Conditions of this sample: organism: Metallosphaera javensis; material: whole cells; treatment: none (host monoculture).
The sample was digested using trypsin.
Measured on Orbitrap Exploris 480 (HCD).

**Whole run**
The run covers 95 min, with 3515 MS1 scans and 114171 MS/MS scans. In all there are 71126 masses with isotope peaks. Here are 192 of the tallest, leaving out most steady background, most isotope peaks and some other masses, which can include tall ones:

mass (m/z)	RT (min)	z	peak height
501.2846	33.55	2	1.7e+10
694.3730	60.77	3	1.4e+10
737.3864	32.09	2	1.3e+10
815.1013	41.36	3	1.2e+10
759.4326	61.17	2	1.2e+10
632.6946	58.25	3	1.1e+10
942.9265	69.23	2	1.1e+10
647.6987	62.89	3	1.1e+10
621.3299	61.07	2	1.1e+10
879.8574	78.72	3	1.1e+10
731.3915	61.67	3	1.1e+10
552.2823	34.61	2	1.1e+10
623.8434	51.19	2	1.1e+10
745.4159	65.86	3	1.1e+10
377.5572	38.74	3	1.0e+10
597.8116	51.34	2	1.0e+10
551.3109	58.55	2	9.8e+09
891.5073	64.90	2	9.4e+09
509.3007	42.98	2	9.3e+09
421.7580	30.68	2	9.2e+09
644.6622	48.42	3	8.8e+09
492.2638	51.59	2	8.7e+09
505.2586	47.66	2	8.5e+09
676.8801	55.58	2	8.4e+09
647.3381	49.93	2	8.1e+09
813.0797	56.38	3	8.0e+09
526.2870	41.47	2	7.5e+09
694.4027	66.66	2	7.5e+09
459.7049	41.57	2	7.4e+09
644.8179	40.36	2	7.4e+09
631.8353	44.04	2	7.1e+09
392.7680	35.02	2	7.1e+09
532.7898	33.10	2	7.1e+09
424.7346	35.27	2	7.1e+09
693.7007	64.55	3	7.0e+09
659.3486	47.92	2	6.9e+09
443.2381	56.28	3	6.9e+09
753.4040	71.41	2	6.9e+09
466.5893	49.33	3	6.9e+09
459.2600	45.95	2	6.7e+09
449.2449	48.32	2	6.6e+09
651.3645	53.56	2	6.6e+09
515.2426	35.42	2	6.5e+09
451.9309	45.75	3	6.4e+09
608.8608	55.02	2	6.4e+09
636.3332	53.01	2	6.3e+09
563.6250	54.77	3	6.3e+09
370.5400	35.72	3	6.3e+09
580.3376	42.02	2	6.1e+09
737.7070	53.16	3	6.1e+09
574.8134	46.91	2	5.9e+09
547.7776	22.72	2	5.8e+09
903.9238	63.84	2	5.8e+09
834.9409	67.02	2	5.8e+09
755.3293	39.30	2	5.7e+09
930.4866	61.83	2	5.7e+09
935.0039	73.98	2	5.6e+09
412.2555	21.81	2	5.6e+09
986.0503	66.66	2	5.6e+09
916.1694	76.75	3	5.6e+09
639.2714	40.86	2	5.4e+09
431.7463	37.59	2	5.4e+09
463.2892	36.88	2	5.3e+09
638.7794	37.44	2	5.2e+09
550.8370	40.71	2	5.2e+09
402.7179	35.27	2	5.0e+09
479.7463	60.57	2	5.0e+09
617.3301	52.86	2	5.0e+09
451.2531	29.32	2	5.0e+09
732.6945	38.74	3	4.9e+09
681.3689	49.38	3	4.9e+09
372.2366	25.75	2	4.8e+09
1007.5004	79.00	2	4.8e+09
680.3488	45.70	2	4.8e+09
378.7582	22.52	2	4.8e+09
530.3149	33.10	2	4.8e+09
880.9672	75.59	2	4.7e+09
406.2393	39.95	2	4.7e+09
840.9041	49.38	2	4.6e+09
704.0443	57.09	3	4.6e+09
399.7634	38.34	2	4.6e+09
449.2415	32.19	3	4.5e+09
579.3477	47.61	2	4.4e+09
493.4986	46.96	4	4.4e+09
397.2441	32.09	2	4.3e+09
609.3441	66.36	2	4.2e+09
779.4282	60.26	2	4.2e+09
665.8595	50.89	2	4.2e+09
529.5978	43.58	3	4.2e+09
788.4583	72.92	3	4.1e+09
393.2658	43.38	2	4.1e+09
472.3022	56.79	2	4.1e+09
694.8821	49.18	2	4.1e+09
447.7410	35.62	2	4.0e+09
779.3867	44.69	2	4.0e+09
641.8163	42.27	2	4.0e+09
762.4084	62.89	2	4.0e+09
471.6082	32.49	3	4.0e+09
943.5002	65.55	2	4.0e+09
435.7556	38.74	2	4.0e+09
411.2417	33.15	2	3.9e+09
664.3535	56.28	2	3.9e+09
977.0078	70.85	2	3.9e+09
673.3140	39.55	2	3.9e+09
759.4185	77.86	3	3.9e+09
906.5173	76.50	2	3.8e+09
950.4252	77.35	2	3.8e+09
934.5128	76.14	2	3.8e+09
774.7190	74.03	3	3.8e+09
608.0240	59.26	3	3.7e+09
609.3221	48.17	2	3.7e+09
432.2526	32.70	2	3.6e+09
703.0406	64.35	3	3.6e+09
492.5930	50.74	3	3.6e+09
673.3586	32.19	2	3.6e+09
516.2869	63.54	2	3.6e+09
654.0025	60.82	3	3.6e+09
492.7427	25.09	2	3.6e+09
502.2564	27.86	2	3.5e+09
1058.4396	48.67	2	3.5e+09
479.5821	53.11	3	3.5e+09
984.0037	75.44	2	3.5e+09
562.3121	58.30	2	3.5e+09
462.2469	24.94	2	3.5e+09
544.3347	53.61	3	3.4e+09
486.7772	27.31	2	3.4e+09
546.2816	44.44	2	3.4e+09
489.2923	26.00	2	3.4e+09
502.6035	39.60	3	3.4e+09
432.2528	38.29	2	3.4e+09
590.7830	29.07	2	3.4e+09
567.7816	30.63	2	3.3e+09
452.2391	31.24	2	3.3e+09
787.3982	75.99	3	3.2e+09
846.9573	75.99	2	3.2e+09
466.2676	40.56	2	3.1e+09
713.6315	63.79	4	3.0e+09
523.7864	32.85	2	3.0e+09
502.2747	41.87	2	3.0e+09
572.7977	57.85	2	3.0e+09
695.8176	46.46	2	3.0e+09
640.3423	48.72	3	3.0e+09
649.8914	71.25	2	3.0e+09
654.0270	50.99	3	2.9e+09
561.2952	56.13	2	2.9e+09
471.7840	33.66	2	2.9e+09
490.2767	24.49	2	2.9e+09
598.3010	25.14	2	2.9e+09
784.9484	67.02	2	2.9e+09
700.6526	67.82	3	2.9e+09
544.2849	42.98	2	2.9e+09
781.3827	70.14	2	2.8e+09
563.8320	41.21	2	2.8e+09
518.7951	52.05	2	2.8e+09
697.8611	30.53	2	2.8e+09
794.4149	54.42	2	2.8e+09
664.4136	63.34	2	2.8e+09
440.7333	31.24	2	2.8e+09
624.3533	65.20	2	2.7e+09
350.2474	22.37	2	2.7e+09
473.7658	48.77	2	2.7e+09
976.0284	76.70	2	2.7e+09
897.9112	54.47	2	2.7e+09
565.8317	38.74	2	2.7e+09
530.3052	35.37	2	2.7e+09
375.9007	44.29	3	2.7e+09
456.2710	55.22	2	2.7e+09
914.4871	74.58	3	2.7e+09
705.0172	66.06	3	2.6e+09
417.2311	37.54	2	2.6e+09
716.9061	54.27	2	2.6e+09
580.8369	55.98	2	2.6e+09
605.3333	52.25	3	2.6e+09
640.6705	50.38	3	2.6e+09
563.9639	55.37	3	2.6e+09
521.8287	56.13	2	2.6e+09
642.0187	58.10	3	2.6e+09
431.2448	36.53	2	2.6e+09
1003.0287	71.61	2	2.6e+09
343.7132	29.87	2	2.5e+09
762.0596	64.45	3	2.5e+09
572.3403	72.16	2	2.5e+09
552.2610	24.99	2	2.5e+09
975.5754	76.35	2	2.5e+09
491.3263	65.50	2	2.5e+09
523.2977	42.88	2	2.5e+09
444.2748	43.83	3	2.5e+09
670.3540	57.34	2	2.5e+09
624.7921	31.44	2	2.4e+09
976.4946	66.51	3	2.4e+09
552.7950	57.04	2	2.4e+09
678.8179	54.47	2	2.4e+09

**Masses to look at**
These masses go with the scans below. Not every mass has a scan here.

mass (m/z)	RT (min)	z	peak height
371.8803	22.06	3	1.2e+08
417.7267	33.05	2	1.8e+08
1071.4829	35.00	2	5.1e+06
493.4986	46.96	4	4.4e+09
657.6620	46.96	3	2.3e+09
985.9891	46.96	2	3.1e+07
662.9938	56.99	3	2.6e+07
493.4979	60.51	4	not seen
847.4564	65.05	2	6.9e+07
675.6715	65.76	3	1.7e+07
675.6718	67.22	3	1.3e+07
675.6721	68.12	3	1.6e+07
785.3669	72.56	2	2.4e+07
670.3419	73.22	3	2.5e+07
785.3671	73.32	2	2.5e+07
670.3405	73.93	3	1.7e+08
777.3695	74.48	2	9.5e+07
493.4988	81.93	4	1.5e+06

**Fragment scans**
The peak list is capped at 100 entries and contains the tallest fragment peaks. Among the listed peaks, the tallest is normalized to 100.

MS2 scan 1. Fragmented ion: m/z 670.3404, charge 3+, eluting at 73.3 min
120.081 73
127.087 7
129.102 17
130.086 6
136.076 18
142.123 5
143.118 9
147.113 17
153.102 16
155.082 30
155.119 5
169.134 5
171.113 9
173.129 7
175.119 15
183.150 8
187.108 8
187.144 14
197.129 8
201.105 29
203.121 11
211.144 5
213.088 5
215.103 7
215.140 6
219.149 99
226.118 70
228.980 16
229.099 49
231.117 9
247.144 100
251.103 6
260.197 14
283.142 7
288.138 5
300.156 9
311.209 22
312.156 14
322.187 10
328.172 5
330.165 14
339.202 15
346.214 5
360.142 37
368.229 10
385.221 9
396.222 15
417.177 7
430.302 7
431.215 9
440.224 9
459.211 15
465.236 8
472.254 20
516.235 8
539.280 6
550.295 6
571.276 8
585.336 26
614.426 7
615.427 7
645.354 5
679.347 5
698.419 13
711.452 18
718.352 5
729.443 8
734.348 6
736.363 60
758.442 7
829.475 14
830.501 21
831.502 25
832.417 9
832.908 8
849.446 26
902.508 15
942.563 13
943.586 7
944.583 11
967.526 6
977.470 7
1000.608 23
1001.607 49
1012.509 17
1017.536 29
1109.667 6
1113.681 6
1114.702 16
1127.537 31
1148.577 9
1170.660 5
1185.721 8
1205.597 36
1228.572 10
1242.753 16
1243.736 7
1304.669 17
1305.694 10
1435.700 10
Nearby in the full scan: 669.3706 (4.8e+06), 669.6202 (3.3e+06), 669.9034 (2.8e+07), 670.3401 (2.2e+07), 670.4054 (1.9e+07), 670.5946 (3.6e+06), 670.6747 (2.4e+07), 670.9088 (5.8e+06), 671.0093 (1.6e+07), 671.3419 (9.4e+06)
Assignments:
- Imm-F, 120.081
- y1-H2O, 129.102
- y1-NH3, 130.086
- y1, 147.113
- a2, 219.149
- b2, 247.144
- internal-MVG, 288.138
- internal-VPM, 328.172
- b3, 346.214
- internal-PMM, 360.142
- y3, 385.221
- internal-VPMM, 459.211
- y4, 472.254
- y5, 585.336
- y6, 698.419
- y13++, 718.352
- y8, 902.508
- y9, 1017.536
- y10, 1148.577
- y11, 1205.597
- y12, 1304.669
- y13, 1435.700
Best match: VFVPMMVGMDGFILSHTK
Match probability: 0.99

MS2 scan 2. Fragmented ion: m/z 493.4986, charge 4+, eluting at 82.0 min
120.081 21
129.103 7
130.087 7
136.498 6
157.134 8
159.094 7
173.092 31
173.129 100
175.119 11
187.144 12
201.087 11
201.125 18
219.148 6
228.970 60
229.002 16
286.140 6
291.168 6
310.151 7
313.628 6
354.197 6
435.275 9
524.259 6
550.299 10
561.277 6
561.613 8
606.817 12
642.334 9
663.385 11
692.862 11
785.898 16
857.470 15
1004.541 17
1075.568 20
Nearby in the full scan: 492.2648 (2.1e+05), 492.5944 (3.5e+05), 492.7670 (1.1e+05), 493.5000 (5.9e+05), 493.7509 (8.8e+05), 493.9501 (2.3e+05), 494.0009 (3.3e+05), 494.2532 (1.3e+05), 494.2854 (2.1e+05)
Assignments:
- Imm-F, 120.081
- internal-TA, 173.092
- a2, 173.129
- y1, 175.119
- internal-AE, 201.087
- b2, 201.125
- internal-TAH, 310.151
- y3, 435.275
- y14+++, 524.259
- y4, 550.299
- y10++, 606.817
- y11++, 642.334
- y5, 663.385
- y12++, 692.862
- y14++, 785.898
- y7, 857.470
- y8, 1004.541
- y9, 1075.568
Best match: SIAEGETAHAFGHLDFIR
Match probability: 0.99

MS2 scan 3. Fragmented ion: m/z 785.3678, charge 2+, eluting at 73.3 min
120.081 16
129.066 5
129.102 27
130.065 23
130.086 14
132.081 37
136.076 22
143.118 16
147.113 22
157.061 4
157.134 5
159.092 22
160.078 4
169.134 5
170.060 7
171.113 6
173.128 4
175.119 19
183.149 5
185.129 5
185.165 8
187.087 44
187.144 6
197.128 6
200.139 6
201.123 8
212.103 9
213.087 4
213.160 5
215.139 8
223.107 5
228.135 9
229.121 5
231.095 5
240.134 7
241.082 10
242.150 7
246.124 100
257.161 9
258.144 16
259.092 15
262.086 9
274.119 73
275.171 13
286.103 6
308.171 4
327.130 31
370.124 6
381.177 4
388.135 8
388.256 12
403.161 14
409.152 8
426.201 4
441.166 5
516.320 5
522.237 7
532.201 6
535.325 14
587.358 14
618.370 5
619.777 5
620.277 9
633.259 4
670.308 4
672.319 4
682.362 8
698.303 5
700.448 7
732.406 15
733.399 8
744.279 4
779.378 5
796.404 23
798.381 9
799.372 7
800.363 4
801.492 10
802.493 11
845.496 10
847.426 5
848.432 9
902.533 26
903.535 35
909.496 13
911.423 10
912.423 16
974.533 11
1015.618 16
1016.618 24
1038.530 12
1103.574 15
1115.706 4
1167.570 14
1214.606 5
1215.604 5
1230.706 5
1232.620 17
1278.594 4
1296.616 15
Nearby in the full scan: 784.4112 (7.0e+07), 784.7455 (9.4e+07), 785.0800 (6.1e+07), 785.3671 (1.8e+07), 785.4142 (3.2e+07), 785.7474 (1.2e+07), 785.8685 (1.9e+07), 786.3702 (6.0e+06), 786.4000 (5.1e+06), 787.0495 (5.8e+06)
Assignments:
- Imm-F, 120.081
- y1-H2O, 129.102
- y1-NH3, 130.086
- y1, 147.113
- Imm-W, 159.092
- a2, 246.124
- y2-H2O, 257.161
- y2-NH3, 258.144
- b2, 274.119
- y2, 275.171
- internal-EEE-H2O, 370.124
- internal-EEE, 388.135
- y3, 388.256
- b3, 403.161
- internal-NM(+15.99)F, 409.152
- internal-INM(+15.99)F, 522.237
- b4, 532.201
- y4, 535.325
- y5, 682.362
- y6-CH4SO, 732.406
- y6-NH3, 779.378
- y6, 796.404
- y7, 909.496
- y8-CH4SO, 974.533
- y8, 1038.530
- y9-CH4SO, 1103.574
- y9, 1167.570
- y10-CH4SO, 1232.620
- y10-H2O, 1278.594
- y10, 1296.616
Best match: SWEEEINM(+15.99)FLQK
Match probability: 0.99
Likely co-fragmented peptide: IGHM(+15.99)GWVNPNDVITTIAVLER/3 at m/z 784.41, with b2 171.113, y1 175.119, b3 308.171, y8 902.533, b8 911.423, y9 1015.618

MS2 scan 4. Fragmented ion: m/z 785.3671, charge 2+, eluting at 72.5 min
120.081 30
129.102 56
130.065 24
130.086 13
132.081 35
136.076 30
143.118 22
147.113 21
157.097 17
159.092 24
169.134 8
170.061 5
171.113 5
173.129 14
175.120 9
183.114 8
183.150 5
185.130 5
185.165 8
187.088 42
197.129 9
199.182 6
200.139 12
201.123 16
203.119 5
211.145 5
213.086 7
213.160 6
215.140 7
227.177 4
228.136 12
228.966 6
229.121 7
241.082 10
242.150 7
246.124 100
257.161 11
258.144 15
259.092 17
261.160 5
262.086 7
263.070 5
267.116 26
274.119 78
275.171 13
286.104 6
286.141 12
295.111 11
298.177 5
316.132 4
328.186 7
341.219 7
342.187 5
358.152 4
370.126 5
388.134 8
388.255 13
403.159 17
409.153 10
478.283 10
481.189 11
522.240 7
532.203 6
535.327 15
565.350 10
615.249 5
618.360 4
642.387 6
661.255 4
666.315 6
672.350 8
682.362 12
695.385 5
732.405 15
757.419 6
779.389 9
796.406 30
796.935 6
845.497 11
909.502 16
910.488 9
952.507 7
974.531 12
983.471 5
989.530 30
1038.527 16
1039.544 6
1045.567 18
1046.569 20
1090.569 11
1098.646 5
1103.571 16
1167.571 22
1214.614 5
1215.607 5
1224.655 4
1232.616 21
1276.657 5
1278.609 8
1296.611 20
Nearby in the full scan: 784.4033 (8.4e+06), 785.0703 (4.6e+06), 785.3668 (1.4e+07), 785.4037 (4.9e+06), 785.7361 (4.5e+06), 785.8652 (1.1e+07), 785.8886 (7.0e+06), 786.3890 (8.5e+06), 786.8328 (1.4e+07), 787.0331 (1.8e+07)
The same precursor as scan 3. Recurring here: scan 3's y3, y4, y5, y6, y7, y8, y9 and y10.
Assignments:
- Imm-F, 120.081
- y1-H2O, 129.102
- y1-NH3, 130.086
- y1, 147.113
- Imm-W, 159.092
- a2, 246.124
- y2-H2O, 257.161
- y2-NH3, 258.144
- b2, 274.119
- y2, 275.171
- internal-EEE-H2O, 370.126
- internal-EEE, 388.134
- y3, 388.255
- b3, 403.159
- internal-NM(+15.99)F, 409.153
- internal-INM(+15.99)F, 522.240
- b4, 532.203
- y4, 535.327
- y5-CH4SO, 618.360
- b5, 661.255
- y5, 682.362
- y6-CH4SO, 732.405
- y6-NH3, 779.389
- y6, 796.406
- y7, 909.502
- y8-CH4SO, 974.531
- y8, 1038.527
- y9-CH4SO, 1103.571
- y9, 1167.571
- y10-CH4SO, 1232.616
- y10-H2O, 1278.609
- y10, 1296.611
Best match: SWEEEINM(+15.99)FLQK
Match probability: 0.99

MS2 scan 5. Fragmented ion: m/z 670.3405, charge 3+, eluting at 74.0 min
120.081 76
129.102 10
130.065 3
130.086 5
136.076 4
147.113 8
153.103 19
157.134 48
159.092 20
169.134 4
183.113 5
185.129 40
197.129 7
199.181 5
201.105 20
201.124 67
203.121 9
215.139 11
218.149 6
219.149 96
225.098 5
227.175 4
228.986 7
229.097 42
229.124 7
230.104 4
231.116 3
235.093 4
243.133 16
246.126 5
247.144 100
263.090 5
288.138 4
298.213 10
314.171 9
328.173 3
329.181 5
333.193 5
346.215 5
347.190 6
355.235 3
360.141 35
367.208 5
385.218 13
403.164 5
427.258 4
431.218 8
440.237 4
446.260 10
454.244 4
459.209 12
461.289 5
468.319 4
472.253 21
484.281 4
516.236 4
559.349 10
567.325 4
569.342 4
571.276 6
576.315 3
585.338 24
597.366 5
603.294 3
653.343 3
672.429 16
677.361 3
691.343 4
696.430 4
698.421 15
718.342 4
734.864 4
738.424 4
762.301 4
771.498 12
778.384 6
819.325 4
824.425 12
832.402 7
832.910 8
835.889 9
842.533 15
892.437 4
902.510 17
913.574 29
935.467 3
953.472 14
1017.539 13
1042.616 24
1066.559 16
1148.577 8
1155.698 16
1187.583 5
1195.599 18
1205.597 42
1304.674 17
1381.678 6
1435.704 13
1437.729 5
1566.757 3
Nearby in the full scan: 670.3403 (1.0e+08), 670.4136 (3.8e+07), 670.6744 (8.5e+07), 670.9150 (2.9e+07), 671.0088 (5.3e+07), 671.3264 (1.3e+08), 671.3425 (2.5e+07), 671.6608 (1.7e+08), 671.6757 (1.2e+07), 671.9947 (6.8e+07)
Same precursor as scan 1. Shared peaks include that scan's y5, y6, y8, y9, y10, y11, y12 and y13.
Assignments:
- Imm-F, 120.081
- y1-H2O, 129.102
- y1-NH3, 130.086
- y1, 147.113
- a2, 219.149
- b2, 247.144
- internal-MVG, 288.138
- b3, 346.215
- internal-PMM, 360.141
- y3-H2O, 367.208
- y3, 385.218
- internal-VGMD, 403.164
- y4-H2O, 454.244
- internal-VPMM, 459.209
- y4, 472.253
- y5-H2O, 567.325
- y5, 585.338
- y11++, 603.294
- y6, 698.421
- y15++, 832.402
- y15++ isotope, 832.910
- y8, 902.510
- y9, 1017.539
- y10, 1148.577
- y11-H2O, 1187.583
- y11, 1205.597
- y12, 1304.674
- y13, 1435.704
- y14, 1566.757
Best match: VFVPMMVGMDGFILSHTK
Match probability: 0.99
Likely co-fragmented peptide: DLIDSSWELEFTDKWK/3 at m/z 671.33, with y2 333.193, y3 461.289, y4 576.315, y5 677.361, y6 824.425, y7 953.472, y8 1066.559, y9 1195.599, y10 1381.678

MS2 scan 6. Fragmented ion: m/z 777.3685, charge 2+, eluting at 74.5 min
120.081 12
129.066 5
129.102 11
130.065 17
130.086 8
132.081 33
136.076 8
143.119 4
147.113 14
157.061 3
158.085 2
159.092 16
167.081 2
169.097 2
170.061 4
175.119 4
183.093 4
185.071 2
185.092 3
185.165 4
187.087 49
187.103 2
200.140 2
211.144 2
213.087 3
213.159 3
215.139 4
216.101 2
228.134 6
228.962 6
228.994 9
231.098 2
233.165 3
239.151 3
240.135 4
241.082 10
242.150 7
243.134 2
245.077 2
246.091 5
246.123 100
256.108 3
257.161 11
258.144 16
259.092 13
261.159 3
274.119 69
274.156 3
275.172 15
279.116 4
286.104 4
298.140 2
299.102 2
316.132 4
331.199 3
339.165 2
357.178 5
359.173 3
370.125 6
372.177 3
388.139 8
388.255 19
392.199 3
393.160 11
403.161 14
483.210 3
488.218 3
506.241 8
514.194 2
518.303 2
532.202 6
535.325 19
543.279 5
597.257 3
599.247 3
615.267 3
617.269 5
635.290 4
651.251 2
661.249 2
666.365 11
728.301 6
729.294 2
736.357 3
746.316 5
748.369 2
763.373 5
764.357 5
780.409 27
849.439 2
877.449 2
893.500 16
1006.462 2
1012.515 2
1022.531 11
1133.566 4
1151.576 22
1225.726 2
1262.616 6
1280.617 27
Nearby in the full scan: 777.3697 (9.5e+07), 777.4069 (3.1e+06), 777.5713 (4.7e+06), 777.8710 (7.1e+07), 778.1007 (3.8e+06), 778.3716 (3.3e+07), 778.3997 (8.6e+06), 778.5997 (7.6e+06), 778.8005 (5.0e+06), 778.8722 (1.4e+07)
Relative to scan 4, the neutral mass is about 16.00 Da lighter. Recurring here: that scan's b2, b3, b4, b5, y1, y2, y3 and y4. Moved by the same mass: scan 4's y5 to 666.365, y6 to 780.409, y7 to 893.500, y8 to 1022.531, y9 to 1151.576.
Assignments:
- Imm-F, 120.081
- y1-H2O, 129.102
- y1-NH3, 130.086
- y1, 147.113
- Imm-W, 159.092
- internal-IN-CO, 200.140
- internal-EI-CO, 215.139
- internal-IN, 228.134
- internal-EE-CO, 231.098
- internal-FL-CO, 233.165
- internal-EE-H2O, 241.082
- internal-LQ, 242.150
- internal-EI, 243.134
- internal-NM, 246.091
- a2, 246.123
- b2-H2O, 256.108
- y2-H2O, 257.161
- y2-NH3, 258.144
- internal-EE, 259.092
- internal-FL, 261.159
- b2, 274.119
- y2, 275.172
- internal-MF, 279.116
- internal-WE, 316.132
- internal-EIN-H2O, 339.165
- internal-EIN, 357.178
- internal-INM, 359.173
- internal-EEE-H2O, 370.125
- internal-EEI, 372.177
- internal-EEE, 388.139
- y3, 388.255
- internal-MFL, 392.199
- internal-NMF, 393.160
- b3, 403.161
- internal-EINM, 488.218
- internal-INMF, 506.241
- b4-H2O, 514.194
- y4-NH3, 518.303
- b4, 532.202
- y4, 535.325
- b5, 661.249
- y5, 666.365
- y6, 780.409
- y7, 893.500
- y8, 1022.531
- y9-H2O, 1133.566
- y9, 1151.576
- y10-H2O, 1262.616
- y10, 1280.617
Best match: SWEEEINMFLQK
Match probability: 0.99

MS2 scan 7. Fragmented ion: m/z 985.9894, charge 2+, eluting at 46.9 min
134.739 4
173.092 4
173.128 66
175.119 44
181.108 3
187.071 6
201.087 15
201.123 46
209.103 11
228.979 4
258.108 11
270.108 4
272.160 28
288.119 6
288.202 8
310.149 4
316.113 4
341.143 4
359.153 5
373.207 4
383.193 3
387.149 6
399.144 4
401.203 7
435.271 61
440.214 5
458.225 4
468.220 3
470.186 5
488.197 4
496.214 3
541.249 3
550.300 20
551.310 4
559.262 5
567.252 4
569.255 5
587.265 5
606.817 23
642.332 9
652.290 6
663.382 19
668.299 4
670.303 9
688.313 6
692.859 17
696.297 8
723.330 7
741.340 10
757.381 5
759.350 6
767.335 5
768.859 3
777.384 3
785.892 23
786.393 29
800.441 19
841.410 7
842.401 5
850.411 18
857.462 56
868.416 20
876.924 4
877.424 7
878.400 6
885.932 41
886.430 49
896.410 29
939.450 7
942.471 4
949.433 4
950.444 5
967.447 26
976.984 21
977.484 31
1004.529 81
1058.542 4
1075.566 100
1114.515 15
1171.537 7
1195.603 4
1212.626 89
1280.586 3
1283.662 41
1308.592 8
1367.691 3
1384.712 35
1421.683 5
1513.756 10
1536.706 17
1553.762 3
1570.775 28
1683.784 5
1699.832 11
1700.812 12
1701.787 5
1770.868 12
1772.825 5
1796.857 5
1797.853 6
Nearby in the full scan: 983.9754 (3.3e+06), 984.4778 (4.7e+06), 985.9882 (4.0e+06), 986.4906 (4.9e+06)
The same neutral mass as scan 2, at another charge, but 35 min earlier. Shared peaks include scan 2's y5, y7, y8, y9, y10++, y11++, y12++ and y14++.
Assignments:
- internal-TA, 173.092
- a2, 173.128
- y1, 175.119
- internal-AH-CO, 181.108
- internal-EG, 187.071
- internal-AE, 201.087
- b2, 201.123
- internal-AH, 209.103
- internal-AEG, 258.108
- internal-GET-H2O, 270.108
- b3, 272.160
- internal-GET, 288.119
- y2, 288.202
- internal-TAH, 310.149
- internal-EGE, 316.113
- internal-GETA, 359.153
- a4, 373.207
- b4-H2O, 383.193
- internal-AEGE, 387.149
- b4, 401.203
- y3, 435.271
- b5-H2O, 440.214
- b5, 458.225
- y4, 550.300
- b6-H2O, 569.255
- b6, 587.265
- y10++, 606.817
- y11++, 642.332
- y5, 663.382
- b7-H2O, 670.303
- b7, 688.313
- y12++, 692.859
- b8-H2O, 741.340
- y13++, 757.381
- b8, 759.350
- b15++, 768.859
- y14-NH3++, 777.384
- y14++, 785.892
- y14++ isotope, 786.393
- y6, 800.441
- y15-H2O++, 841.410
- y15++, 850.411
- y7, 857.462
- a9, 868.416
- y16-H2O++, 876.924
- y16-NH3++, 877.424
- b9-H2O, 878.400
- y16++, 885.932
- y16++ isotope, 886.430
- b9, 896.410
- a10, 939.450
- y17++, 942.471
- b10-H2O, 949.433
- b10-H2O isotope, 950.444
- b10, 967.447
- precursor-H2O++, 976.984
- precursor-NH3++, 977.484
- y8, 1004.529
- y9-NH3, 1058.542
- y9, 1075.566
- b11, 1114.515
- b12, 1171.537
- y10-NH3, 1195.603
- y10, 1212.626
- y11, 1283.662
- b13, 1308.592
- y12-NH3, 1367.691
- y12, 1384.712
- b14, 1421.683
- y13, 1513.756
- b15, 1536.706
- y14, 1570.775
- b16, 1683.784
- y15, 1699.832
- y16, 1770.868
- b17, 1796.857
- b17 isotope, 1797.853
Best match: SIAEGETAHAFGHLDFIR
Match probability: 0.99

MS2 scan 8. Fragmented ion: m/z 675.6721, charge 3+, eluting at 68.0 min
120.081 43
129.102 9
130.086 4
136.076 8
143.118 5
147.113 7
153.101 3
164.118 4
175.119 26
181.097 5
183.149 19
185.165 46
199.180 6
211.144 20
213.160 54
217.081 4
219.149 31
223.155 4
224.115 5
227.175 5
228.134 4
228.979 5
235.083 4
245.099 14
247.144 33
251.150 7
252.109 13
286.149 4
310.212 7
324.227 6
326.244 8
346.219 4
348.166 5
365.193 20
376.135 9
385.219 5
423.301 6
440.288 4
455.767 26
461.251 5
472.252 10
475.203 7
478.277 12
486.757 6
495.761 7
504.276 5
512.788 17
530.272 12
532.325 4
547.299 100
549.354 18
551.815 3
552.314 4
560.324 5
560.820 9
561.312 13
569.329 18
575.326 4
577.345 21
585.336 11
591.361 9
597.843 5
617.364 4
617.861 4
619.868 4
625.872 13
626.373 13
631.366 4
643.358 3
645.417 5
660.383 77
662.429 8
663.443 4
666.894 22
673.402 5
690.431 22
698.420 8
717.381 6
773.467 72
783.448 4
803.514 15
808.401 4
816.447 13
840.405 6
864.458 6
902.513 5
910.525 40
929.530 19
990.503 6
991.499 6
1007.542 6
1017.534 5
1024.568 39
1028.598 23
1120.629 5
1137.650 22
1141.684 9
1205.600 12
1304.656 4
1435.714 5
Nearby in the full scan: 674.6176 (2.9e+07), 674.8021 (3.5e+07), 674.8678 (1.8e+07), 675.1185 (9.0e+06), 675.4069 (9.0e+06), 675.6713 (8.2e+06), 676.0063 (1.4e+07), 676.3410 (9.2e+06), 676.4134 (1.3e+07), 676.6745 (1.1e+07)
Against scan 5, the neutral mass is about 15.99 Da heavier. Recurring here: that scan's y4, y5, y6, y8, y9, y11, y12 and y13. Shifted by that mass, divided by the ion's charge: that scan's y15++ to 840.405.
Assignments:
- Imm-F, 120.081
- y1-H2O, 129.102
- y1-NH3, 130.086
- y1, 147.113
- a2, 219.149
- b2, 247.144
- y3, 385.219
- y4, 472.252
- y5, 585.336
- y6, 698.420
- y15-CH4SO++, 808.401
- y15++, 840.405
- y8, 902.513
- y9, 1017.534
- y11, 1205.600
- y12, 1304.656
- y13, 1435.714
Best match: VFVPM(+15.99)MVGMDGFILSHTK
Match probability: 0.75
Competing matches: VFVPMM(+15.99)VGMDGFILSHTK (prob. 0.15)

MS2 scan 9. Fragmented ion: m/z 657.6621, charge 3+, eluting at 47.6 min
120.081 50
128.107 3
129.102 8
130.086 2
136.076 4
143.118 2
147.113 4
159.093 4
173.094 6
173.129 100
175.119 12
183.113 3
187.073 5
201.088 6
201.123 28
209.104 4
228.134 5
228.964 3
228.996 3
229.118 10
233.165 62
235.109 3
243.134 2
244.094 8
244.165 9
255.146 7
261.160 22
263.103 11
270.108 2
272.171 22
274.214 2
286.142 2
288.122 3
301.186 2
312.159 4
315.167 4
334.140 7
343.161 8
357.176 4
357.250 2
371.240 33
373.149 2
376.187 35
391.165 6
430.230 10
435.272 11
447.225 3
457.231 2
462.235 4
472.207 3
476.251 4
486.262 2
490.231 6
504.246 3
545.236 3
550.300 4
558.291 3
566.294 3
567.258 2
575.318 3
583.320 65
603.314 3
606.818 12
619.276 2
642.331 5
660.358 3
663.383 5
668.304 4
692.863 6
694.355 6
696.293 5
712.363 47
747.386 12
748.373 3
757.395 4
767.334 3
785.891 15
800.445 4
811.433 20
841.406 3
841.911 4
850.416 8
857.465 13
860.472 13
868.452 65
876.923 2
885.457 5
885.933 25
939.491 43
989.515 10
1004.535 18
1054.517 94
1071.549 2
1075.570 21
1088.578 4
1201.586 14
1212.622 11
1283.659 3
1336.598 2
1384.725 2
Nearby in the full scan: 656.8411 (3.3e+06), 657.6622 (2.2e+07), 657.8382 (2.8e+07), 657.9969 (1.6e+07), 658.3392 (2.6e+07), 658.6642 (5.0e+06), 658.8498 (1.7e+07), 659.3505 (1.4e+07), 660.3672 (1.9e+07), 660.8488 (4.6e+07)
Same neutral mass as scan 7, in a different charge state. The peaks in common include that scan's y10++, y11, y11++, y12, y12++, y14++, y15++ and y16++.
Assignments:
- Imm-F, 120.081
- a2, 173.129
- y1, 175.119
- b2-H2O, 183.113
- b2, 201.123
- a3, 244.165
- internal-GET-H2O, 270.108
- internal-GET, 288.122
- internal-LDF, 376.187
- y3, 435.272
- y4, 550.300
- y10++, 606.818
- y11++, 642.331
- y5, 663.383
- y12++, 692.863
- y13-H2O++, 748.373
- y14++, 785.891
- y6, 800.445
- y15-H2O++, 841.406
- y15-NH3++, 841.911
- y15++, 850.416
- y7, 857.465
- y16-H2O++, 876.923
- y16++, 885.933
- y8, 1004.535
- y9, 1075.570
- y10, 1212.622
- y11, 1283.659
- y12, 1384.725
Best match: SIAEGETAHAFGHLDFIR
Match probability: 0.99

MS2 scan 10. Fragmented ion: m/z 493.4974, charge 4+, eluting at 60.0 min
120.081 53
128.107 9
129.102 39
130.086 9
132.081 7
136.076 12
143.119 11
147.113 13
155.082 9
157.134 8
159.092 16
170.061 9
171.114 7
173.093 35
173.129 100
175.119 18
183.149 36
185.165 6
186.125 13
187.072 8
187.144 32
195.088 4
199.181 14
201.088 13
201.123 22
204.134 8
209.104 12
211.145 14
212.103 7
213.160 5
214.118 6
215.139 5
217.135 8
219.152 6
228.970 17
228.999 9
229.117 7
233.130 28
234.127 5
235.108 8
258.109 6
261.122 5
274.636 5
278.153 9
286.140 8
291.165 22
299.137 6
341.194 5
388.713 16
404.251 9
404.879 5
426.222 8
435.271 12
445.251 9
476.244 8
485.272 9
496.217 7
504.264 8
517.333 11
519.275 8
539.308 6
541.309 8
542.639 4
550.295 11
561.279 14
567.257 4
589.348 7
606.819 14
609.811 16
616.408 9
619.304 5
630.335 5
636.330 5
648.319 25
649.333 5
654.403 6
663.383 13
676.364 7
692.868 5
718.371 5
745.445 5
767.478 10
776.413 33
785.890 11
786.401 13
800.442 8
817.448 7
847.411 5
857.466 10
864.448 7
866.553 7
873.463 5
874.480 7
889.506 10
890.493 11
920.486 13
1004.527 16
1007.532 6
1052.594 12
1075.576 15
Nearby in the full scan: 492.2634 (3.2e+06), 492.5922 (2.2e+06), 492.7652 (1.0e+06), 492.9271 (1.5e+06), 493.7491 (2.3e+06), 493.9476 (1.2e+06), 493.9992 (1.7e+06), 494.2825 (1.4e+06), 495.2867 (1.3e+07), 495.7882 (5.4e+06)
The same neutral mass as scan 7, at another charge, but 13 min later. The peaks in common include scan 7's y5, y6, y7, y8, y9, y10++, y12++ and y14++.
Assignments:
- Imm-F, 120.081
- a2, 173.129
- y1, 175.119
- b2, 201.123
- internal-AEG, 258.109
- y10+++, 404.879
- y3, 435.271
- y4, 550.295
- y10++, 606.819
- y5, 663.383
- y12++, 692.868
- y14++, 785.890
- y6, 800.442
- y7, 857.466
- y8, 1004.527
- y9, 1075.576
Best match: SIAEGETAHAFGHLDFIR
Match probability: 0.99

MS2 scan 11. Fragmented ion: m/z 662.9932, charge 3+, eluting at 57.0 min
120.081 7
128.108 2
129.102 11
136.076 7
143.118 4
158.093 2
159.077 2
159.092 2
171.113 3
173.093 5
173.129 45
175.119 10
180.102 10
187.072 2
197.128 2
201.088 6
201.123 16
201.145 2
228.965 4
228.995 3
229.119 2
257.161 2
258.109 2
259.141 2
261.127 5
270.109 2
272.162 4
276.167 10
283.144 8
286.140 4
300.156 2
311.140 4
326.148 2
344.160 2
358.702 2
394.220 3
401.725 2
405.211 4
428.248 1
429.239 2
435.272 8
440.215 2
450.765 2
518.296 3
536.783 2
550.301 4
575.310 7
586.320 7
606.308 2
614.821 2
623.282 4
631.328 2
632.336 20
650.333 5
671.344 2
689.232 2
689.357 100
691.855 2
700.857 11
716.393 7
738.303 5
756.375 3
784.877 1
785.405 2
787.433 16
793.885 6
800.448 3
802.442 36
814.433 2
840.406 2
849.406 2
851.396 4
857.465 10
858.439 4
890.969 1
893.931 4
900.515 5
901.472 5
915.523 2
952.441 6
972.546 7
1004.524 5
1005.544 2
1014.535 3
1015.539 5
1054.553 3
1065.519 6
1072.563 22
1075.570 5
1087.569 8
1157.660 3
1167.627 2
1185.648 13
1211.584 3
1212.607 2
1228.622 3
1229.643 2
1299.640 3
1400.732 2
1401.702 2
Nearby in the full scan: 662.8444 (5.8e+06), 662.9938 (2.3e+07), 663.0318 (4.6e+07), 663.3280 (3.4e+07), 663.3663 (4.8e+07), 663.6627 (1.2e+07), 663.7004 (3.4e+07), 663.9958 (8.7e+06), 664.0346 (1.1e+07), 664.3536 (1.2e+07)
Relative to scan 2, this peptide measures about 15.99 Da heavier. Recurring here: that scan's b2, y1, y3, y4, y7, y8 and y9. Moved by the same mass, divided by the ion's charge: scan 2's y10++ to 614.821, y11++ to 650.333, y12++ to 700.857, y14++ to 793.885.
Assignments:
- Imm-F, 120.081
- y1-NH3, 158.093
- a2, 173.129
- y1, 175.119
- b2, 201.123
- internal-AEG, 258.109
- b3, 272.162
- internal-TAH(+15.99), 326.148
- y7++, 429.239
- y3, 435.272
- b5-H2O, 440.215
- y4, 550.301
- y10-NH3++, 606.308
- y10++, 614.821
- y11++, 650.333
- y12-H2O++, 691.855
- y12++, 700.857
- y13-H2O++, 756.375
- y14-H2O++, 784.877
- y14++, 793.885
- y6, 800.448
- y15-H2O++, 849.406
- y7, 857.465
- y16++, 893.931
- y8, 1004.524
- y9, 1075.570
- y10-NH3, 1211.584
- y10, 1228.622
- y11, 1299.640
- y12, 1400.732
Best match: SIAEGETAH(+15.99)AFGHLDFIR
Match probability: 0.90

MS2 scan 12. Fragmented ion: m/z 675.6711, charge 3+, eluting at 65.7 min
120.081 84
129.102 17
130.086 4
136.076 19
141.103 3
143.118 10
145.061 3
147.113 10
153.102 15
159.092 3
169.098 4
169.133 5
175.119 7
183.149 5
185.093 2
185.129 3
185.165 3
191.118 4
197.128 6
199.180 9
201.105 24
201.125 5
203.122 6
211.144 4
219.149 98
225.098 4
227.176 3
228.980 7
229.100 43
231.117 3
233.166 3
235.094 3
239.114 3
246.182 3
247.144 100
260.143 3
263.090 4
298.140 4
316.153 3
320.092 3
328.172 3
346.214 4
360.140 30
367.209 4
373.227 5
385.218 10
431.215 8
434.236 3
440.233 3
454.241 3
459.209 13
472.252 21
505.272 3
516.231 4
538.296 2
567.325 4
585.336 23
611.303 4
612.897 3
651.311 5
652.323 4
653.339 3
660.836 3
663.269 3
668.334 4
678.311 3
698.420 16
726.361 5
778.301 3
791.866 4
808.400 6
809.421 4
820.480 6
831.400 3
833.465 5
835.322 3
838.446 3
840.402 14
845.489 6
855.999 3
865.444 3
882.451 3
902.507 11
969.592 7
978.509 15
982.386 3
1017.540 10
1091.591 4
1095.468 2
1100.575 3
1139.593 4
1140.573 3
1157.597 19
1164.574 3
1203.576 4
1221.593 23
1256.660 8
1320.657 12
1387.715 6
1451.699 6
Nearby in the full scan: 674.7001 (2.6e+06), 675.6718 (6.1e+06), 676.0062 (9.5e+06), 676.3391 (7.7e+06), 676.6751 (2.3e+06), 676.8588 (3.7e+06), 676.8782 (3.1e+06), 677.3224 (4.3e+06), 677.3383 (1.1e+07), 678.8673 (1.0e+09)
Compared with scan 5, the neutral mass is about 15.99 Da heavier. The peaks in common include scan 5's b3, y1, y3, y4, y5, y6, y8 and y9. Moved by the same mass, divided by the ion's charge: that scan's y10 to 1164.574, y11 to 1221.593, y11++ to 611.303, y12 to 1320.657, y13 to 1451.699.
Assignments:
- Imm-F, 120.081
- y1-H2O, 129.102
- y1-NH3, 130.086
- y1, 147.113
- internal-VP-CO, 169.133
- internal-VP, 197.128
- internal-IL-CO, 199.180
- internal-PM-CO, 201.105
- internal-LS, 201.125
- internal-MV-CO, 203.122
- a2, 219.149
- internal-SH, 225.098
- internal-IL, 227.176
- internal-PM, 229.100
- internal-MV, 231.117
- internal-MM-CO, 235.094
- internal-HT, 239.114
- b2, 247.144
- internal-MM, 263.090
- internal-GM(+15.99)D, 320.092
- internal-VPM, 328.172
- b3, 346.214
- internal-PMM, 360.140
- y3-H2O, 367.209
- y3, 385.218
- y4-H2O, 454.241
- internal-VPMM, 459.209
- y4, 472.252
- internal-PMMVG, 516.231
- y5-H2O, 567.325
- y5, 585.336
- y11++, 611.303
- y12-NH3++, 652.323
- y12++, 660.836
- internal-PMMVGM(+15.99), 663.269
- y6, 698.420
- y13++, 726.361
- y15-CH4SO++, 808.400
- y15-H2O++, 831.400
- y15++, 840.402
- y7, 845.489
- y8, 902.507
- y9, 1017.540
- y10-CH4SO, 1100.575
- y11-CH4SO, 1157.597
- y10, 1164.574
- y11-H2O, 1203.576
- y11, 1221.593
- y12-CH4SO, 1256.660
- y12, 1320.657
- y13, 1451.699
Best match: VFVPMMVGM(+15.99)DGFILSHTK
Match probability: 0.99

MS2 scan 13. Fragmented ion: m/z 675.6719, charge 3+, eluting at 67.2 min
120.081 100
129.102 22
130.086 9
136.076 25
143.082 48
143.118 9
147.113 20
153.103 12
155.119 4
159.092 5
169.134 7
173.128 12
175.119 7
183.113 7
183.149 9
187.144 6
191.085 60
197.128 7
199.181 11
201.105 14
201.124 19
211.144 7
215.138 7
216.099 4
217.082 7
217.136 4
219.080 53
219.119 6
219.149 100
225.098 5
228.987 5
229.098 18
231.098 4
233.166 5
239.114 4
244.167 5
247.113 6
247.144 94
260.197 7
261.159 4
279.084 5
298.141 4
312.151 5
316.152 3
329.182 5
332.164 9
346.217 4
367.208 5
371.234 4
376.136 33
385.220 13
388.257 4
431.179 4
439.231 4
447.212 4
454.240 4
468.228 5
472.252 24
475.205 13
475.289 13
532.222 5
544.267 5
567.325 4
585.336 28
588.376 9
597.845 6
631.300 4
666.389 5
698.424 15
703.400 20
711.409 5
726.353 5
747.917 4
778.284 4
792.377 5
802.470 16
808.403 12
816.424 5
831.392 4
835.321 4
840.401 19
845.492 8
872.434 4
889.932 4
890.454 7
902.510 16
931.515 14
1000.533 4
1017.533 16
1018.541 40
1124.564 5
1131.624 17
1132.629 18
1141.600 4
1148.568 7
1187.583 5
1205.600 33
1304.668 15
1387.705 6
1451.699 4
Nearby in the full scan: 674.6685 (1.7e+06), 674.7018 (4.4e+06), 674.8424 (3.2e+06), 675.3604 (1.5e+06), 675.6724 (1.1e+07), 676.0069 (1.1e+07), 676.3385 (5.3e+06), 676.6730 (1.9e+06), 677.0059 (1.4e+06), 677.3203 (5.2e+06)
The same precursor as scan 12, but 2 min later. A modification may sit on another residue here, which would move the fragments between the two sites. Shared peaks include scan 12's y5, y6, y7, y8, y9, y13, y13++ and y15++.
Assignments:
- Imm-F, 120.081
- y1-H2O, 129.102
- y1-NH3, 130.086
- y1, 147.113
- internal-VP-CO, 169.134
- internal-LS-CO, 173.128
- internal-LS-H2O, 183.113
- internal-VP, 197.128
- internal-PM-CO, 201.105
- internal-LS, 201.124
- a2, 219.149
- internal-SH, 225.098
- internal-PM, 229.098
- internal-FI-CO, 233.166
- internal-HT, 239.114
- internal-M(+15.99)V, 247.113
- b2, 247.144
- internal-FI, 261.159
- internal-MM(+15.99), 279.084
- b3, 346.217
- y3-H2O, 367.208
- internal-PMM(+15.99), 376.136
- y3, 385.220
- internal-LSHT, 439.231
- y4-H2O, 454.240
- y4, 472.252
- internal-VPMM(+15.99), 475.205
- internal-PMM(+15.99)VG, 532.222
- y5-H2O, 567.325
- y5, 585.336
- y6, 698.424
- y13++, 726.353
- y15-CH4SO++, 808.403
- y15-H2O++, 831.392
- y15++, 840.401
- y7, 845.492
- y16++, 889.932
- y8, 902.510
- y9, 1017.533
- y10, 1148.568
- y11-H2O, 1187.583
- y11, 1205.600
- y12, 1304.668
- y13-CH4SO, 1387.705
- y13, 1451.699
Best match: VFVPMM(+15.99)VGMDGFILSHTK
Match probability: 0.98

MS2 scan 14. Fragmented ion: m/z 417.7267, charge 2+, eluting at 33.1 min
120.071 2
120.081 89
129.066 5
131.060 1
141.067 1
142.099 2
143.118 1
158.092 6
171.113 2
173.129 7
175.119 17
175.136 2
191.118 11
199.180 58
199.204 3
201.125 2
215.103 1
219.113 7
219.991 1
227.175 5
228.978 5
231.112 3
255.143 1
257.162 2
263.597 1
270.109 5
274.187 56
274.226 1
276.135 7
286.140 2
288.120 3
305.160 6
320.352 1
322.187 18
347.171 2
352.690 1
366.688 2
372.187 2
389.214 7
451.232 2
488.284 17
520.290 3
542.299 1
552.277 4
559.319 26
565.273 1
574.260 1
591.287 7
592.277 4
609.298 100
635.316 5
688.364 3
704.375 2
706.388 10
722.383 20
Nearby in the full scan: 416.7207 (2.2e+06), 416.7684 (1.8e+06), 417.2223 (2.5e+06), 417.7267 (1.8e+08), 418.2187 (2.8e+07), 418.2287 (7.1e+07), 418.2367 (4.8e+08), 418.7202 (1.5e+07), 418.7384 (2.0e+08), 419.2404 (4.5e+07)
Assignments:
- Imm-F, 120.081
- b2, 129.066
- internal-AV-CO, 143.118
- y1-NH3, 158.092
- internal-AV, 171.113
- y1, 175.119
- internal-AF-CO, 191.118
- internal-VD, 215.103
- internal-AF, 219.113
- y2-NH3, 257.162
- y2, 274.187
- b3, 276.135
- internal-AVD, 286.140
- b4, 347.171
- y3-NH3, 372.187
- y3, 389.214
- y4, 488.284
- y5-NH3, 542.299
- y5, 559.319
- y6, 706.388
Best match: GAFAVDVR
Match probability: 0.99

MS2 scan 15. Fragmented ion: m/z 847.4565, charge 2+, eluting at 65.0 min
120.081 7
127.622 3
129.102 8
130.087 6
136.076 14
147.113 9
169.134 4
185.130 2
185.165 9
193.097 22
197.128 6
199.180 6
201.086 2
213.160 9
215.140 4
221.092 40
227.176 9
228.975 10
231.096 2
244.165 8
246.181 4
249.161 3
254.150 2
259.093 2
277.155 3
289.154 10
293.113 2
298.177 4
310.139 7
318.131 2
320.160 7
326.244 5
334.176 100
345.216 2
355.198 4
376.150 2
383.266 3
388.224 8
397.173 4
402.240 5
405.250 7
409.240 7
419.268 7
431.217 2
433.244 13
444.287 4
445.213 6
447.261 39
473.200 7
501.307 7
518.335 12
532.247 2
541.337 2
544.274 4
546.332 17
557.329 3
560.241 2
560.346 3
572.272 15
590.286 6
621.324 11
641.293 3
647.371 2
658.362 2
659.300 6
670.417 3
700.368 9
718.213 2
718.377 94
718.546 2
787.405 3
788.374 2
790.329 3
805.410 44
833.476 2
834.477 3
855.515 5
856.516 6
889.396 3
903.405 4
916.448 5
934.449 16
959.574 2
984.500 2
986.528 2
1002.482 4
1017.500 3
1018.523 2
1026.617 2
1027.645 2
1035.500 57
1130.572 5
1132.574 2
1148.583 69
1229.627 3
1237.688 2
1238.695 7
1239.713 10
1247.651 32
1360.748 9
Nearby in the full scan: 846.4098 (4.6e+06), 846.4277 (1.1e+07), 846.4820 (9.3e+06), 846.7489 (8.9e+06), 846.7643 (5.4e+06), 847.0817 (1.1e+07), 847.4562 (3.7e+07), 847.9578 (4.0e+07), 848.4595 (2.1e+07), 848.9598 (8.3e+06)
Assignments:
- y1-H2O, 129.102
- y1-NH3, 130.087
- Imm-Y, 136.076
- y1, 147.113
- internal-LV-CO, 185.165
- a2, 193.097
- internal-IT-H2O, 197.128
- internal-LL-CO, 199.180
- internal-LV, 213.160
- internal-IT, 215.140
- b2, 221.092
- internal-LL, 227.176
- internal-TE, 231.096
- y2, 246.181
- internal-YL-CO, 249.161
- internal-YL, 277.155
- internal-PPD, 310.139
- internal-TES, 318.131
- internal-LLV, 326.244
- b3, 334.176
- internal-PDY, 376.150
- internal-SPPD, 397.173
- y3, 409.240
- a4, 419.268
- internal-ITES, 431.217
- b4, 447.261
- internal-PPDY, 473.200
- a5, 518.335
- b5, 546.332
- internal-PPDYV, 572.272
- y5, 621.324
- y6-H2O, 700.368
- y6, 718.377
- y7-H2O, 787.405
- y7, 805.410
- y8-H2O, 916.448
- y8, 934.449
- y9, 1035.500
- y10-H2O, 1130.572
- y10, 1148.583
- y11, 1247.651
- y12, 1360.748
Best match: GYLLVITESPPDYVK
Match probability: 0.99

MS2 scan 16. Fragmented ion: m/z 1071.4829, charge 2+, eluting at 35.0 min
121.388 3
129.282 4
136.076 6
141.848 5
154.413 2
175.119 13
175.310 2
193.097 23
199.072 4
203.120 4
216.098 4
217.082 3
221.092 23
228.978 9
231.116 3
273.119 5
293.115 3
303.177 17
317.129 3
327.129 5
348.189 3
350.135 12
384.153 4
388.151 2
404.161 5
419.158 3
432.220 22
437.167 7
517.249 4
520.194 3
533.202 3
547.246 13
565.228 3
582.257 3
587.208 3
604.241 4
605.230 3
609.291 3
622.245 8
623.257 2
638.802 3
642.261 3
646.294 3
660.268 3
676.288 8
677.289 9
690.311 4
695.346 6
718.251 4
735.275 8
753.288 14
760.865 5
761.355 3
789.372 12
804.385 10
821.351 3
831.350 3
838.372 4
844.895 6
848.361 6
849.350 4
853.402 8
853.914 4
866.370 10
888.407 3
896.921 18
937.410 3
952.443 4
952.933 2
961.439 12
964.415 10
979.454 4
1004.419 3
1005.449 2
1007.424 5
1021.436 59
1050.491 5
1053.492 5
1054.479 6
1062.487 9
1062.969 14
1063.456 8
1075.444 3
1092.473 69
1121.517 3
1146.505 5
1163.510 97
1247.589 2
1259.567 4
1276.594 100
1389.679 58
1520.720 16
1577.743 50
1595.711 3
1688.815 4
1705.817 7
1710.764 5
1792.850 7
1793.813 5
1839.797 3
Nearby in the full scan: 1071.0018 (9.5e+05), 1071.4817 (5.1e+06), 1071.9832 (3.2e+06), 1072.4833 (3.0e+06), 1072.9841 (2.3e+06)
Assignments: nothing assigned
Best match: no peptide assigned

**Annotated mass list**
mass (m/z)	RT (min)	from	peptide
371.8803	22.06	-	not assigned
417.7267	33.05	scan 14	GAFAVDVR
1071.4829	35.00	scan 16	not assigned
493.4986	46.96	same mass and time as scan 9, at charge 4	SIAEGETAHAFGHLDFIR
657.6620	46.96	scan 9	SIAEGETAHAFGHLDFIR
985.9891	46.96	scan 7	SIAEGETAHAFGHLDFIR
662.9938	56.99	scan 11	SIAEGETAH(+15.99)AFGHLDFIR
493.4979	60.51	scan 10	SIAEGETAHAFGHLDFIR
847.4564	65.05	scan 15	GYLLVITESPPDYVK
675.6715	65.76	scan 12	VFVPMMVGM(+15.99)DGFILSHTK
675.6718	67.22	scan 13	VFVPMM(+15.99)VGMDGFILSHTK
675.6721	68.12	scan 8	VFVPM(+15.99)MVGMDGFILSHTK (site uncertain)
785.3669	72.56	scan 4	SWEEEINM(+15.99)FLQK
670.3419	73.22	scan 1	VFVPMMVGMDGFILSHTK
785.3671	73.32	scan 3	SWEEEINM(+15.99)FLQK
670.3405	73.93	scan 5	VFVPMMVGMDGFILSHTK
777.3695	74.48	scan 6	SWEEEINMFLQK
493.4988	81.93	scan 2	SIAEGETAHAFGHLDFIR